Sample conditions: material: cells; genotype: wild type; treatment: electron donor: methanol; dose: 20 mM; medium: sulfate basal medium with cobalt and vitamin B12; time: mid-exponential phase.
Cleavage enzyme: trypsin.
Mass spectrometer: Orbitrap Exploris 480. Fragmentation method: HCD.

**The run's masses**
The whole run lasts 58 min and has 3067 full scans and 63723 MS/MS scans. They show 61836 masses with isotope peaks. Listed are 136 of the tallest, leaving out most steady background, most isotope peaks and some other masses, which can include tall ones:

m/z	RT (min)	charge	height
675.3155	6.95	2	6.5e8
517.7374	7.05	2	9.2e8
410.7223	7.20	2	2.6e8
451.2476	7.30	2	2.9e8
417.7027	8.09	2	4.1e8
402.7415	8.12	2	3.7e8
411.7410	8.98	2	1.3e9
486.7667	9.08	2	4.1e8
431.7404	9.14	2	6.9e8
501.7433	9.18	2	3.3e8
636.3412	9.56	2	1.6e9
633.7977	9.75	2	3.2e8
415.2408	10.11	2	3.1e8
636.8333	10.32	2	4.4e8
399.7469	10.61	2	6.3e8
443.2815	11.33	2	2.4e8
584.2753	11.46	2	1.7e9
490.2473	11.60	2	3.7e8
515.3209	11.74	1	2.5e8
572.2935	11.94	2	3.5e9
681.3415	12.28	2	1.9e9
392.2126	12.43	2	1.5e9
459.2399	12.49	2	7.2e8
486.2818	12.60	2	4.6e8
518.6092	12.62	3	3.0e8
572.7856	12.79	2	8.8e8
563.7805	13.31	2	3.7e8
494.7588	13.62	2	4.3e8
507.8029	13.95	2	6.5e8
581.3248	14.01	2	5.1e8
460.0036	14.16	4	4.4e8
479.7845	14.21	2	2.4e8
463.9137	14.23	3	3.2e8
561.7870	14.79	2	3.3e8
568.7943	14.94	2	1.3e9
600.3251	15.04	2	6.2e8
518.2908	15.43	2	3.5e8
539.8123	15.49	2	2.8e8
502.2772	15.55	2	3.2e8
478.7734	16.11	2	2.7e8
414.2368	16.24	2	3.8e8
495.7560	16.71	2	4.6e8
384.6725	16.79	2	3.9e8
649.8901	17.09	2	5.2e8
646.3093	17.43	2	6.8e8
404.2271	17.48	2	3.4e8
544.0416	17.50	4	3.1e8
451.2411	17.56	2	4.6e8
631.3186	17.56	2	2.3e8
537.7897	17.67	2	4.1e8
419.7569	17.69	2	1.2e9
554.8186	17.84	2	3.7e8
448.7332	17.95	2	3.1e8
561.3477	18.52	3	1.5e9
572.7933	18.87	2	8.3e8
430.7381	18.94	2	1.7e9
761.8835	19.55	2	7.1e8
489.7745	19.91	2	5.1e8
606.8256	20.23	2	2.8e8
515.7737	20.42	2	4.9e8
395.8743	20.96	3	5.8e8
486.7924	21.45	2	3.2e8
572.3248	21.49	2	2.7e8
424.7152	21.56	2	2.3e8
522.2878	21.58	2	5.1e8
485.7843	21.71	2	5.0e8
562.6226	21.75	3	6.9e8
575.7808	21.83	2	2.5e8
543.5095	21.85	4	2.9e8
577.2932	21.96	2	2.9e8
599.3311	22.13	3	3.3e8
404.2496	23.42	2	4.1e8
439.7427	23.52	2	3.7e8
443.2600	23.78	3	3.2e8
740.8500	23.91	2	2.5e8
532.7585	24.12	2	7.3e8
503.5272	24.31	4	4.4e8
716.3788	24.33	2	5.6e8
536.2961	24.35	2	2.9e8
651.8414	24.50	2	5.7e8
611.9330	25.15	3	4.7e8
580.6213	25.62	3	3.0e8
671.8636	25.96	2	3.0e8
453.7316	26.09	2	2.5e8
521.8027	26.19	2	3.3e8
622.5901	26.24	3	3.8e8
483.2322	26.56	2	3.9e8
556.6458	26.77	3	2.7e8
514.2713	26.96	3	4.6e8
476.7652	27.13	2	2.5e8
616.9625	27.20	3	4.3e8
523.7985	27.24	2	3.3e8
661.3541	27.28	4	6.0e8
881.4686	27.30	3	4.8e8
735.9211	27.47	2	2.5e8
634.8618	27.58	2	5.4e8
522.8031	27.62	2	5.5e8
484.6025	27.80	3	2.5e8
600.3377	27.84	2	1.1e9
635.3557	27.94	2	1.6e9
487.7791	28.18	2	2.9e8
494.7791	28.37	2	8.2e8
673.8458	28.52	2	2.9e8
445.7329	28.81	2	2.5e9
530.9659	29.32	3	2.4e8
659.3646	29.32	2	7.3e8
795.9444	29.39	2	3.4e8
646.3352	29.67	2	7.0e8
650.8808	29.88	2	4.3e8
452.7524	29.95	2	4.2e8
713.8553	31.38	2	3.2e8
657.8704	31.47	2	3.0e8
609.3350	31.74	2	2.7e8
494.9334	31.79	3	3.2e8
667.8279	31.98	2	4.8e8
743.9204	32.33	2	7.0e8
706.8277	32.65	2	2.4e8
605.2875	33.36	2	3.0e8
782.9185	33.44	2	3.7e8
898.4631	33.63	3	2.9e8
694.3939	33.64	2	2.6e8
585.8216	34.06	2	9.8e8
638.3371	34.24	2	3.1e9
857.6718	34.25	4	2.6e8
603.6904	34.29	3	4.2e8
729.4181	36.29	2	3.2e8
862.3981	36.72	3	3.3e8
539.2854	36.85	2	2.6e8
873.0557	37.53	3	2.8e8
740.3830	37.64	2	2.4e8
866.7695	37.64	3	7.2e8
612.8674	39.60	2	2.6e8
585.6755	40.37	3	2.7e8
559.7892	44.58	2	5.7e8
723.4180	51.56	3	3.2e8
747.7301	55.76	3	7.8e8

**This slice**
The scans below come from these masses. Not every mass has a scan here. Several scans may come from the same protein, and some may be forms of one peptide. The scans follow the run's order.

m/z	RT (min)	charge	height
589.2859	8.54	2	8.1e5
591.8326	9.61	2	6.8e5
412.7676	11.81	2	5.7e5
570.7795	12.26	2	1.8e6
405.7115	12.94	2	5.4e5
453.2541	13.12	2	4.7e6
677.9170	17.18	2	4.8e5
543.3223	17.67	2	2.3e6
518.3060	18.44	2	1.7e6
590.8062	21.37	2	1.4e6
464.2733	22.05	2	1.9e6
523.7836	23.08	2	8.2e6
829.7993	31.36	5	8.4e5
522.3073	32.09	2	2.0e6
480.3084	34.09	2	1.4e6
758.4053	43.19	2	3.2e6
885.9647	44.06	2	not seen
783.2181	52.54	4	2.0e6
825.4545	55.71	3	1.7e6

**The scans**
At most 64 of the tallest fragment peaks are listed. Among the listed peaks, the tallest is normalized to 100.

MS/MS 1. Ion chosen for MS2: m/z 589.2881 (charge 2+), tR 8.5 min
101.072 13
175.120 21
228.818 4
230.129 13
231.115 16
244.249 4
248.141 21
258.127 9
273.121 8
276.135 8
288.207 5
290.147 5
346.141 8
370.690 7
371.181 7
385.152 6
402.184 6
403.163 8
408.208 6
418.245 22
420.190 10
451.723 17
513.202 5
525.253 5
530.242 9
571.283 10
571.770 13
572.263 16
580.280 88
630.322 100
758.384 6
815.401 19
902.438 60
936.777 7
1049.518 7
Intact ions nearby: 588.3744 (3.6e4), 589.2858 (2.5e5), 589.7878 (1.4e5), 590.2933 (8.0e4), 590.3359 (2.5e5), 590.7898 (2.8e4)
Proposed sequence: QFSGQPDKDR
P(correct): 0.99
Protein: ADP-heptose--LPS heptosyltransferase (C3Y92_13350, A0A4P6HND8, Solidesulfovibrio carbinolicus)
Interpreted peaks:
101.072: a1
175.120: y1
248.141: a2
258.127: b2-H2O
273.121: y2-NH3
276.135: b2
290.147: y2
346.141: b3-NH3
370.690: y6-H2O^2+
371.181: y6-NH3^2+
402.184: b4-H2O
403.163: b4-NH3
408.208: y7^2+
418.245: y3
420.190: b4
451.723: y8^2+
525.253: y9^2+
530.242: b5-H2O
580.280: parent-H2O^2+
630.322: y5
758.384: y6
815.401: y7
902.438: y8
1049.518: y9

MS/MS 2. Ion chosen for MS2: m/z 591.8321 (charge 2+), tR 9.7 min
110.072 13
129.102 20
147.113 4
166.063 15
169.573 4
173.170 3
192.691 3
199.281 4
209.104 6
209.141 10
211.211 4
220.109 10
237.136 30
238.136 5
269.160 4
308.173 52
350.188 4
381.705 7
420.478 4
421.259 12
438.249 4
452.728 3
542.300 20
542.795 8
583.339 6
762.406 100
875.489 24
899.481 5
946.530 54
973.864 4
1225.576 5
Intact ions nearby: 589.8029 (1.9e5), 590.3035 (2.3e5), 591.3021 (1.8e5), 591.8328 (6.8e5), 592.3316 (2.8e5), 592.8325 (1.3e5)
Proposed sequence: VHALPAHAGPGR
P(correct): 0.90
Protein: ADP-heptose--LPS heptosyltransferase (C3Y92_13350, A0A4P6HND8, Solidesulfovibrio carbinolicus)
Interpreted peaks:
110.072: immonium H
209.104: internal HA
209.141: a2
237.136: b2
308.173: b3
381.705: y8^2+
421.259: b4
438.249: y9^2+
542.300: y11^2+
762.406: y8
875.489: y9
946.530: y10

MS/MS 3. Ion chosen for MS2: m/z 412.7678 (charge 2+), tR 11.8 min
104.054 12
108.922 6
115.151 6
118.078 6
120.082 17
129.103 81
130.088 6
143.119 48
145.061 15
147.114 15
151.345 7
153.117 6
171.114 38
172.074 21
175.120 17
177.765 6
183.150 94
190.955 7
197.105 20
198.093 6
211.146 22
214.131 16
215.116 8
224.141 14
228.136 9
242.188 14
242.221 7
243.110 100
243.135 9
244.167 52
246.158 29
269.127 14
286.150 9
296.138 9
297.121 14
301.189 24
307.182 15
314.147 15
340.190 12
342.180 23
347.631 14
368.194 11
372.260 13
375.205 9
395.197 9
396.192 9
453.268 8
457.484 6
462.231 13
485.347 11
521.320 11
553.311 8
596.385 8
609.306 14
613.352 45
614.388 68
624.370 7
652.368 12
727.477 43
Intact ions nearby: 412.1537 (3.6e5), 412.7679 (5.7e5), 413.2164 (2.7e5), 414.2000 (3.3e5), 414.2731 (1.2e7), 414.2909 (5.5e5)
Proposed sequence: PIELKPK
P(correct): 0.90
Interpreted peaks:
129.103: y1-H2O
130.088: y1-NH3
147.114: y1
183.150: a2
211.146: b2
244.167: y2
340.190: b3
372.260: y3
453.268: b4
485.347: y4
596.385: y5-H2O
614.388: y5
727.477: y6

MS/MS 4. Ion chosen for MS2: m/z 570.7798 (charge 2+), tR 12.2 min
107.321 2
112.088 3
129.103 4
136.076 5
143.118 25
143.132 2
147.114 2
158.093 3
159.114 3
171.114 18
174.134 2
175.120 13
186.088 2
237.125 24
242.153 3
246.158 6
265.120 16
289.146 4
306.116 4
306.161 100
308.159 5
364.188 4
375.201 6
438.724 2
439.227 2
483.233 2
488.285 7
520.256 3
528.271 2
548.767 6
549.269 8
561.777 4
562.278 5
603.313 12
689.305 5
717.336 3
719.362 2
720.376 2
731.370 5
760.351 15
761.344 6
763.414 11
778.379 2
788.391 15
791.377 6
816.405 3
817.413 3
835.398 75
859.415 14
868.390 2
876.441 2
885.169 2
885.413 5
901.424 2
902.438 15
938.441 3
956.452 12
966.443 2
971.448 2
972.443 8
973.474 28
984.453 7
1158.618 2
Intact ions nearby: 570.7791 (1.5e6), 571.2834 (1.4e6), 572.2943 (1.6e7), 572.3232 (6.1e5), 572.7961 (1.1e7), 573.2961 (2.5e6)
Proposed sequence: TYVAERDMR
P(correct): 0.99
Protein: Alanine racemase (alr, A0A4P6HMI6, Solidesulfovibrio carbinolicus)
Interpreted peaks:
112.088: immonium R-NH3
136.076: immonium Y
143.118: internal VA-CO
158.093: y1-NH3
171.114: internal VA
175.120: y1
237.125: a2
265.120: b2
289.146: y4^2+
306.161: y2
364.188: b3
438.724: y7^2+
520.256: y8^2+
561.777: parent-H2O^2+
562.278: parent-H2O^2+ isotope
689.305: y5-NH3
720.376: b6
760.351: y6-NH3
835.398: b7
859.415: y7-NH3
876.441: y7
938.441: a8
966.443: b8

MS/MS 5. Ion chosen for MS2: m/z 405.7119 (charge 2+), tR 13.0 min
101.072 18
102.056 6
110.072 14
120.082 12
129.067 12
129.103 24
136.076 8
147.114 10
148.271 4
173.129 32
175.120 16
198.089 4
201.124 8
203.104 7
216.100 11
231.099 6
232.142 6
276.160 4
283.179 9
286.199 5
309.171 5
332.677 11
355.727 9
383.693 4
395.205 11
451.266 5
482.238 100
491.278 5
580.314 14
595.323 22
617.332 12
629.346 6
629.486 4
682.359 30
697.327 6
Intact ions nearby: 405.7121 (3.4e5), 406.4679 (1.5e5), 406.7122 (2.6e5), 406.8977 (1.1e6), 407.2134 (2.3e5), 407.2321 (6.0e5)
Proposed sequence: GASISYGR
P(correct): 0.99
Protein: Alanine racemase (alr, A0A4P6HMI6, Solidesulfovibrio carbinolicus)
Interpreted peaks:
101.072: a2
129.067: b2
136.076: immonium Y
173.129: internal SI-CO
175.120: y1
198.089: b3-H2O
201.124: internal SI
216.100: b3
232.142: y2
332.677: y6-H2O^2+
395.205: y3
482.238: y4
595.323: y5
682.359: y6

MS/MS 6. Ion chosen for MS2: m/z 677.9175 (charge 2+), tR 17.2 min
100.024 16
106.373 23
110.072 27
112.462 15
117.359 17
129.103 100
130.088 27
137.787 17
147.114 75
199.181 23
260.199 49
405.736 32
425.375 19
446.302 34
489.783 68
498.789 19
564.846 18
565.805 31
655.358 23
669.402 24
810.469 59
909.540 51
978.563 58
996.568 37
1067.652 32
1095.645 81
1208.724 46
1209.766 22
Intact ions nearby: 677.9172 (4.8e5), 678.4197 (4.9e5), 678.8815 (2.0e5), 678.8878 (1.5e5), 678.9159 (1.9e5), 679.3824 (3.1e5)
Proposed sequence: LRAQGGQVVSVIK
P(correct): 0.90
Protein: Alanine racemase (alr, A0A4P6HMI6, Solidesulfovibrio carbinolicus)
Interpreted peaks:
129.103: y1-H2O
130.088: y1-NH3
147.114: y1
260.199: y2
405.736: b8^2+
446.302: y4
489.783: b10-H2O^2+
498.789: b10^2+
669.402: parent-NH3^2+
810.469: b8
909.540: b9
978.563: b10-H2O
996.568: b10
1095.645: b11
1208.724: b12

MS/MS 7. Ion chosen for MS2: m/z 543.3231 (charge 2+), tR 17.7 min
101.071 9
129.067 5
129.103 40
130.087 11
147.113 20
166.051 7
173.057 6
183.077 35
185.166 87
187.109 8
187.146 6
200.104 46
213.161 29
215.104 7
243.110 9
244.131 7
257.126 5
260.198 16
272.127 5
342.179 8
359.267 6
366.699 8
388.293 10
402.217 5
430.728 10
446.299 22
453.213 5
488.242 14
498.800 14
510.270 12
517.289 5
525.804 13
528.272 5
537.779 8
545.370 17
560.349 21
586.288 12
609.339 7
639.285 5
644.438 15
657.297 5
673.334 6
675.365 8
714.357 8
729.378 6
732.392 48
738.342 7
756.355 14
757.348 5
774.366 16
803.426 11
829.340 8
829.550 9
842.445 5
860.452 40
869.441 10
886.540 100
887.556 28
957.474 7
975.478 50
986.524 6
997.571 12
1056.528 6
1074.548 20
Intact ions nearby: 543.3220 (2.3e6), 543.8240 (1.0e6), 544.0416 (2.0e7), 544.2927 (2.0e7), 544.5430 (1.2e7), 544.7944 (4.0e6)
Compared with scan 6, the neutral mass is about 269.19 Da lighter. Recurring here: scan 6's y1, y2 and y4.
Proposed sequence: AQGGQVVSVIK
P(correct): 0.99
Protein: Alanine racemase (alr, A0A4P6HMI6, Solidesulfovibrio carbinolicus)
Interpreted peaks:
101.071: immonium Q
129.103: y1-H2O
130.087: y1-NH3
147.113: y1
183.077: b2-NH3
200.104: b2
243.110: internal QGG
257.126: b3
260.198: y2
342.179: internal GGQV
359.267: y3
446.299: y4
498.800: y10-H2O^2+
545.370: y5
644.438: y6
886.540: y9
997.571: y10-NH3
Likely also present: VIVDKENSTIVDGAGDGDKIK/4 at m/z 544.04, with b2 213.161, y3 388.293, y7 732.392, y8 803.426, y9 860.452, y10 975.478, b9 986.524, y11 1074.548

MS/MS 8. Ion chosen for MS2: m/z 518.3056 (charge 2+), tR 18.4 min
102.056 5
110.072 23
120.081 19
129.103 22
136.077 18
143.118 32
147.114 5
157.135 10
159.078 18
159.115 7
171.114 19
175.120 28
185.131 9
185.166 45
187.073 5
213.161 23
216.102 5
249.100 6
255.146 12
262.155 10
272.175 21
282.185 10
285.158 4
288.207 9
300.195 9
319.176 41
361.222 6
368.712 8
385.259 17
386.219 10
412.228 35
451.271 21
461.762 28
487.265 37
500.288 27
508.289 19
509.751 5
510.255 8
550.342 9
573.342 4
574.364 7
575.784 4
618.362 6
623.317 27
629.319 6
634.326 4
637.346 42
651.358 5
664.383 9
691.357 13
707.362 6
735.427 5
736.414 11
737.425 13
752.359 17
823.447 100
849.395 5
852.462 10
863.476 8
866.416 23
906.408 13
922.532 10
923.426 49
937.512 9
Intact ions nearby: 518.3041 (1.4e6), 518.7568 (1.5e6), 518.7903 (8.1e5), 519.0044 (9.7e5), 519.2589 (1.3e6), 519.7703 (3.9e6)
Proposed sequence: IVSVHDLPR
P(correct): 0.99
Protein: Alanine racemase (alr, A0A4P6HMI6, Solidesulfovibrio carbinolicus)
Interpreted peaks:
110.072: immonium H
175.120: y1
185.166: a2
213.161: b2
255.146: y2-NH3
272.175: y2
282.185: b3-H2O
300.195: b3
319.176: y5^2+
368.712: y6^2+
385.259: y3
412.228: y7^2+
461.762: y8^2+
500.288: y4
637.346: y5
651.358: b6
736.414: y6
823.447: y7
Likely also present: LGNEDFVSR/2 at m/z 518.76, with b2 171.114, y2 262.155, b3 285.158, y3 361.222, y4 508.289, y5 623.317, y6 752.359, y8 923.426

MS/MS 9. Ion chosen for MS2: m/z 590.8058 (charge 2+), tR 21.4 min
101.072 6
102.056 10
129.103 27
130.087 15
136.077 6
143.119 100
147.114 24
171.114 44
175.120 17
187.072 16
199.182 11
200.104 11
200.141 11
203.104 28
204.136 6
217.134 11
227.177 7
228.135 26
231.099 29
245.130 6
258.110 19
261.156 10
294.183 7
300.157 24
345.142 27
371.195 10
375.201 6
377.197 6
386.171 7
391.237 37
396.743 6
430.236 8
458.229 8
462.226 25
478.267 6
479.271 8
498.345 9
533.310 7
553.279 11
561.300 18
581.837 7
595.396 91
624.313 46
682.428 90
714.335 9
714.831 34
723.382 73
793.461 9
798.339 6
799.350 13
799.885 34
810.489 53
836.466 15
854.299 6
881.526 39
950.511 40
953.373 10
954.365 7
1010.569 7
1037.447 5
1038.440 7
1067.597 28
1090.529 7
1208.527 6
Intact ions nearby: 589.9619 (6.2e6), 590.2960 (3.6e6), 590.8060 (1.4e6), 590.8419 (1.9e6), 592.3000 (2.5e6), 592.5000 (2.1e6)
Proposed sequence: TENIVANYTR
P(correct): 0.99
Protein: Alanine racemase (alr, A0A4P6HMI6, Solidesulfovibrio carbinolicus)
Interpreted peaks:
102.056: immonium E
136.077: immonium Y
175.120: y1
203.104: a2
231.099: b2
345.142: b3
458.229: b4
553.279: y4
624.313: y5
723.382: y6
836.466: y7
950.511: y8
Likely also present: IGEAQSPPLIR/2 at m/z 590.84, with b2 171.114, b3 300.157, b4 371.195, y4 498.345, y5 595.396, y6 682.428, y7 810.489, y8 881.526, y9 1010.569, y10 1067.597

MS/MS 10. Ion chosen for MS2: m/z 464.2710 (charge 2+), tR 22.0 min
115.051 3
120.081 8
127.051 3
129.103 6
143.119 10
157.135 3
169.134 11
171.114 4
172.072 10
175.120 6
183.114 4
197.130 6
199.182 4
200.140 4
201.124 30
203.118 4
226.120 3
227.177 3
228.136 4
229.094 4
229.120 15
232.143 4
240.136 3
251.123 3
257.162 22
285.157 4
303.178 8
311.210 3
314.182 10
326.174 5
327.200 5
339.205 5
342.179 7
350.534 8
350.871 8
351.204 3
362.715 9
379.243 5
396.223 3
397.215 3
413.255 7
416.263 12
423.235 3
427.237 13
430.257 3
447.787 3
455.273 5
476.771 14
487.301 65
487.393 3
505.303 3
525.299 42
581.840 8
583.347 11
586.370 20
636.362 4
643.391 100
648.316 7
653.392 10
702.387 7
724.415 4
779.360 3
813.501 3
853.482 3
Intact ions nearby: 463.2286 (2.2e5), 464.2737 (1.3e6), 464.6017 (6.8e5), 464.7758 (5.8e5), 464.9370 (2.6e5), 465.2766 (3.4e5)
Proposed sequence: GGGLGVALAGR
P(correct): 0.90
Protein: ADP-heptose--LPS heptosyltransferase (C3Y92_13350, A0A4P6HND8, Solidesulfovibrio carbinolicus)
Interpreted peaks:
115.051: b2
143.119: internal GL-CO
171.114: internal GL
172.072: b3
175.120: y1
228.136: internal GGL
232.143: y2
257.162: a4
285.157: b4
303.178: y3
314.182: a5
342.179: b5
416.263: y4
423.235: b6-H2O
455.273: parent-H2O^2+
487.301: y5
586.370: y6
643.391: y7
813.501: y9

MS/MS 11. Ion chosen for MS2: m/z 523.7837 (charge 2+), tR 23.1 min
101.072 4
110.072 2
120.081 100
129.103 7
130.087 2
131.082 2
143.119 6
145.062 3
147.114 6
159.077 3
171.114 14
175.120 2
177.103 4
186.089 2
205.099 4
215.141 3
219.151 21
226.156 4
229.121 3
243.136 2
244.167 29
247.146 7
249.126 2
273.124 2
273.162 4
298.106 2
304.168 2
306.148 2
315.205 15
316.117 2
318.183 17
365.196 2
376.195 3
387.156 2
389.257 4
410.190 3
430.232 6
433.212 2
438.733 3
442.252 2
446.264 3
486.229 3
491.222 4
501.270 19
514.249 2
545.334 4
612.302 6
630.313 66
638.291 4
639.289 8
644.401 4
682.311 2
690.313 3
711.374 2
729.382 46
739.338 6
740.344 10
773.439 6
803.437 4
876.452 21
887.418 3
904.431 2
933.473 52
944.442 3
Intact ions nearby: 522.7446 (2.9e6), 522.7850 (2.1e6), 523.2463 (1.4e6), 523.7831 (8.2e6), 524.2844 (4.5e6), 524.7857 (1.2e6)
Proposed sequence: LGFVEADAPK
P(correct): 0.99
Protein: Alanine racemase (alr, A0A4P6HMI6, Solidesulfovibrio carbinolicus)
Interpreted peaks:
120.081: immonium F
129.103: y1-H2O
130.087: y1-NH3
143.119: a2
147.114: y1
171.114: b2
177.103: internal GF-CO
205.099: internal GF
219.151: internal FV-CO
226.156: y2-H2O
229.121: internal VE
244.167: y2
247.146: internal FV
298.106: internal EAD-H2O
304.168: internal GFV
315.205: y3
316.117: internal EAD
318.183: b3
365.196: y7^2+
387.156: internal EADA
430.232: y4
433.212: internal GFVE
438.733: y8^2+
501.270: y5
612.302: y6-H2O
630.313: y6
711.374: y7-H2O
729.382: y7
876.452: y8
933.473: y9
Likely also present: TGFTFDSNR/2 at m/z 522.74, with b2 159.077, y1 175.120, b3 306.148, y3 376.195, y4 491.222, y5 638.291, y6 739.338

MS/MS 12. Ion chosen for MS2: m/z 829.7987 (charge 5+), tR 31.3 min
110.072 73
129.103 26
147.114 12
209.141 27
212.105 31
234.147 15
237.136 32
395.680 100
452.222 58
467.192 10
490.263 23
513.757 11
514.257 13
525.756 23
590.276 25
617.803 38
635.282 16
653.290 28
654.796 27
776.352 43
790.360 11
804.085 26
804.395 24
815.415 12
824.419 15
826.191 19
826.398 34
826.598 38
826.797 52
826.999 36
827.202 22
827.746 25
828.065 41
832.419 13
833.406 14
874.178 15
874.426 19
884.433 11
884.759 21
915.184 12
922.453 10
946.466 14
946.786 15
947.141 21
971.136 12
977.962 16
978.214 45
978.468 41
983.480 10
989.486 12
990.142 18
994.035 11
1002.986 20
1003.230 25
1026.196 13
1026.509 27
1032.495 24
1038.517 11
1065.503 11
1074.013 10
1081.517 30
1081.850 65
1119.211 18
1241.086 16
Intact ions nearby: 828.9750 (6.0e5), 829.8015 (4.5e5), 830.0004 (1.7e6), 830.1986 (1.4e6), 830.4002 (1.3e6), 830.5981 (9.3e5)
Proposed sequence: no peptide assigned

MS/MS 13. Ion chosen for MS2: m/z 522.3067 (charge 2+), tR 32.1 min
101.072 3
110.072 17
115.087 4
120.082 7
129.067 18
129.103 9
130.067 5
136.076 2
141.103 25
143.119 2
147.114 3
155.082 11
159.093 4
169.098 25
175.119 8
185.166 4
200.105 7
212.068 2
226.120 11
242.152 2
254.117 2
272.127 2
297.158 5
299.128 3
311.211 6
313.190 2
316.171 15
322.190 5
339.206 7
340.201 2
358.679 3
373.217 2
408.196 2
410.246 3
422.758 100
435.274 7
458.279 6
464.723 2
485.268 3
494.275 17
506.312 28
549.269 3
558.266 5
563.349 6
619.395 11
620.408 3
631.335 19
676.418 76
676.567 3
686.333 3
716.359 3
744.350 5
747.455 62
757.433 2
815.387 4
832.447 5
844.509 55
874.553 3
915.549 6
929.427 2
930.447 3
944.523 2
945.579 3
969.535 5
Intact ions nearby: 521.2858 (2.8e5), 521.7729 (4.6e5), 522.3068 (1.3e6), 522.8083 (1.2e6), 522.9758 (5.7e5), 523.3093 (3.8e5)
Proposed sequence: AGAPAGLALFR
P(correct): 0.99
Protein: ADP-heptose--LPS heptosyltransferase (C3Y92_13350, A0A4P6HND8, Solidesulfovibrio carbinolicus)
Interpreted peaks:
101.072: a2
120.082: immonium F
129.067: b2
141.103: internal AP-CO
169.098: internal AP
175.119: y1
200.105: b3
226.120: internal GAP
242.152: internal AGL
297.158: b4
313.190: internal AGLA
322.190: y2
339.206: internal PAGL
422.758: y8^2+
435.274: y3
458.279: y9^2+
506.312: y4
619.395: y5
676.418: y6
747.455: y7
844.509: y8
915.549: y9

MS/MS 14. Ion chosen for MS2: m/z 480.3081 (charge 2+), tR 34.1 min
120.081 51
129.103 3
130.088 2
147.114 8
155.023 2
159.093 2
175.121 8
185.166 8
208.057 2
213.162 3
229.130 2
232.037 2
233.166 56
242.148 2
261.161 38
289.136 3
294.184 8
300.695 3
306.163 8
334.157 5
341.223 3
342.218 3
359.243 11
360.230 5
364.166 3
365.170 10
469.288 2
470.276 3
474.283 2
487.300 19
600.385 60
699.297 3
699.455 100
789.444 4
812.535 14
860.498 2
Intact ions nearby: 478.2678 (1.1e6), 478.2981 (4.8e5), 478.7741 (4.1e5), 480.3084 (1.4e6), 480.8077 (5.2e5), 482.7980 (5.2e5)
Proposed sequence: FLVLQLAR
P(correct): 0.99
Protein: ADP-heptose--LPS heptosyltransferase (C3Y92_13350, A0A4P6HND8, Solidesulfovibrio carbinolicus)
Interpreted peaks:
120.081: immonium F
175.121: y1
185.166: internal LV-CO
213.162: internal LV
229.130: y2-NH3
233.166: a2
261.161: b2
300.695: y5^2+
341.223: internal VLQ
342.218: b3-H2O
359.243: y3
360.230: b3
469.288: y4-H2O
470.276: y4-NH3
487.300: y4
600.385: y5
699.455: y6
812.535: y7

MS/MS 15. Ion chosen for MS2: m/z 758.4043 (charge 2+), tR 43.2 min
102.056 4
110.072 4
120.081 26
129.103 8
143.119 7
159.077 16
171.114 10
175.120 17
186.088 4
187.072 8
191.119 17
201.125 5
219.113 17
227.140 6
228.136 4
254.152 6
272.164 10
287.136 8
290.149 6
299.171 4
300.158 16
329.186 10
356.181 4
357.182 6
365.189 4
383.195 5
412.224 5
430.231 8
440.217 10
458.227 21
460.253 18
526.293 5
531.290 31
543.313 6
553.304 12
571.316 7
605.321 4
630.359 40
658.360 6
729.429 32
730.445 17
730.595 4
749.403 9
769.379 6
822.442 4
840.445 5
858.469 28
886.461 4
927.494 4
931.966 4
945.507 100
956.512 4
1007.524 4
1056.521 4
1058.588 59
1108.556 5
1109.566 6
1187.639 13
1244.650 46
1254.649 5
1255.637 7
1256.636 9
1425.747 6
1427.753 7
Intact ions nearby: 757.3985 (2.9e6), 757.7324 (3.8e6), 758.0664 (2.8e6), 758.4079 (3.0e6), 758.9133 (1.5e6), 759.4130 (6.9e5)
Proposed sequence: TGLGELSEVVAGLDR
P(correct): 0.90
Protein: ADP-heptose--LPS heptosyltransferase (C3Y92_13350, A0A4P6HND8, Solidesulfovibrio carbinolicus)
Interpreted peaks:
102.056: immonium E
143.119: internal GL-CO
159.077: b2
171.114: internal GL
175.120: y1
187.072: internal GE
201.125: internal LS
228.136: internal GLG
254.152: b3-H2O
272.164: b3
290.149: y2
300.158: internal LGE
329.186: b4
357.182: internal GLGE
430.231: a5
440.217: b5-H2O
458.227: b5
460.253: y4
531.290: y5
543.313: a6
553.304: b6-H2O
571.316: b6
630.359: y6
729.429: y7
749.403: parent-H2O^2+
769.379: b8-H2O
840.445: y8-H2O
858.469: y8
886.461: b9
927.494: y9-H2O
945.507: y9
1058.588: y10
1187.639: y11
1244.650: y12

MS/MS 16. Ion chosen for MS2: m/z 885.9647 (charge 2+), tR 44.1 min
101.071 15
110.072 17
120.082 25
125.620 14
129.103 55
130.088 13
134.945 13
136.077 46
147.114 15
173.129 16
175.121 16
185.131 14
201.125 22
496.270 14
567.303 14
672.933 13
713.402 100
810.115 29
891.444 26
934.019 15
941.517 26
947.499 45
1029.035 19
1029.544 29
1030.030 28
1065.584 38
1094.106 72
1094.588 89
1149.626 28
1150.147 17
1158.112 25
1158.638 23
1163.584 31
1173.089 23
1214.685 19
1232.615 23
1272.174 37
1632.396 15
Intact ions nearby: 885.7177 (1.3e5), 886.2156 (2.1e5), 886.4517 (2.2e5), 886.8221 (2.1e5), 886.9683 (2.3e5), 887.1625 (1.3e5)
Proposed sequence: no reliable match

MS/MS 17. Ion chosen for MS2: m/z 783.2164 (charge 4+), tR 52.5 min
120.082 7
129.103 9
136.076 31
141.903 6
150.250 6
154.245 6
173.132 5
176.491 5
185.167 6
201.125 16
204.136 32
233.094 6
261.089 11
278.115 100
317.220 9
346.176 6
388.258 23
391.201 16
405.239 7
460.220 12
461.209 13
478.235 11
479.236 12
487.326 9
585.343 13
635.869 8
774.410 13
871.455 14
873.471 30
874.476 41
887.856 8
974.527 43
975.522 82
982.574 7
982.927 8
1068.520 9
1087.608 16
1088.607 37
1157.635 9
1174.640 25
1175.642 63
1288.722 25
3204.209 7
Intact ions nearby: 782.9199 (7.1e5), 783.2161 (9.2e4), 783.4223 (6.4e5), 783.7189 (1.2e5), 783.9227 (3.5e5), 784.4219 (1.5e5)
Proposed sequence: not identified
Part of the spectrum fits: YNLSLTGDDVVALGK/2 at m/z 782.92, with y2 204.136, b2 278.115, y3 317.220, y4 388.258, b3 391.201, y5 487.326, y9 873.471

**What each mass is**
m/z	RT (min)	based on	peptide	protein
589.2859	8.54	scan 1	QFSGQPDKDR	ADP-heptose--LPS heptosyltransferase (A0A4P6HND8)
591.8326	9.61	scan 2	VHALPAHAGPGR	ADP-heptose--LPS heptosyltransferase (A0A4P6HND8)
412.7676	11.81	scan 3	PIELKPK	-
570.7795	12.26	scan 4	TYVAERDMR	alr
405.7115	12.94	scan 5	GASISYGR	alr
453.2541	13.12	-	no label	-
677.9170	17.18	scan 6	LRAQGGQVVSVIK	alr
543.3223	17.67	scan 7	AQGGQVVSVIK	alr
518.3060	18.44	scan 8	IVSVHDLPR	alr
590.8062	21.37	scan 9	TENIVANYTR	alr
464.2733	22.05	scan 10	GGGLGVALAGR	ADP-heptose--LPS heptosyltransferase (A0A4P6HND8)
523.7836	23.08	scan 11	LGFVEADAPK	alr
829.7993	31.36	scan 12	no label	-
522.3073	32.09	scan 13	AGAPAGLALFR	ADP-heptose--LPS heptosyltransferase (A0A4P6HND8)
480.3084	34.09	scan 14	FLVLQLAR	ADP-heptose--LPS heptosyltransferase (A0A4P6HND8)
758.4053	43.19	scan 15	TGLGELSEVVAGLDR	ADP-heptose--LPS heptosyltransferase (A0A4P6HND8)
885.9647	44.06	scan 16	no label	-
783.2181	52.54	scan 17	no label	-
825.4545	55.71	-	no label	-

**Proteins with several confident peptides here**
- Scans 1, 2, 10, 13, 14 and 15: 6 peptides of ADP-heptose--LPS heptosyltransferase (C3Y92_13350, A0A4P6HND8, Solidesulfovibrio carbinolicus). These scans cover residues 4-11, 59-70, 120-129, 173-183, 244-258 and 340-350 of its 423 residues.
- Scans 4, 5, 6, 7, 8, 9 and 11: 7 peptides of Alanine racemase (alr, A0A4P6HMI6, Solidesulfovibrio carbinolicus). These scans cover residues 14-36, 136-145 and 254-279 of its 375 residues.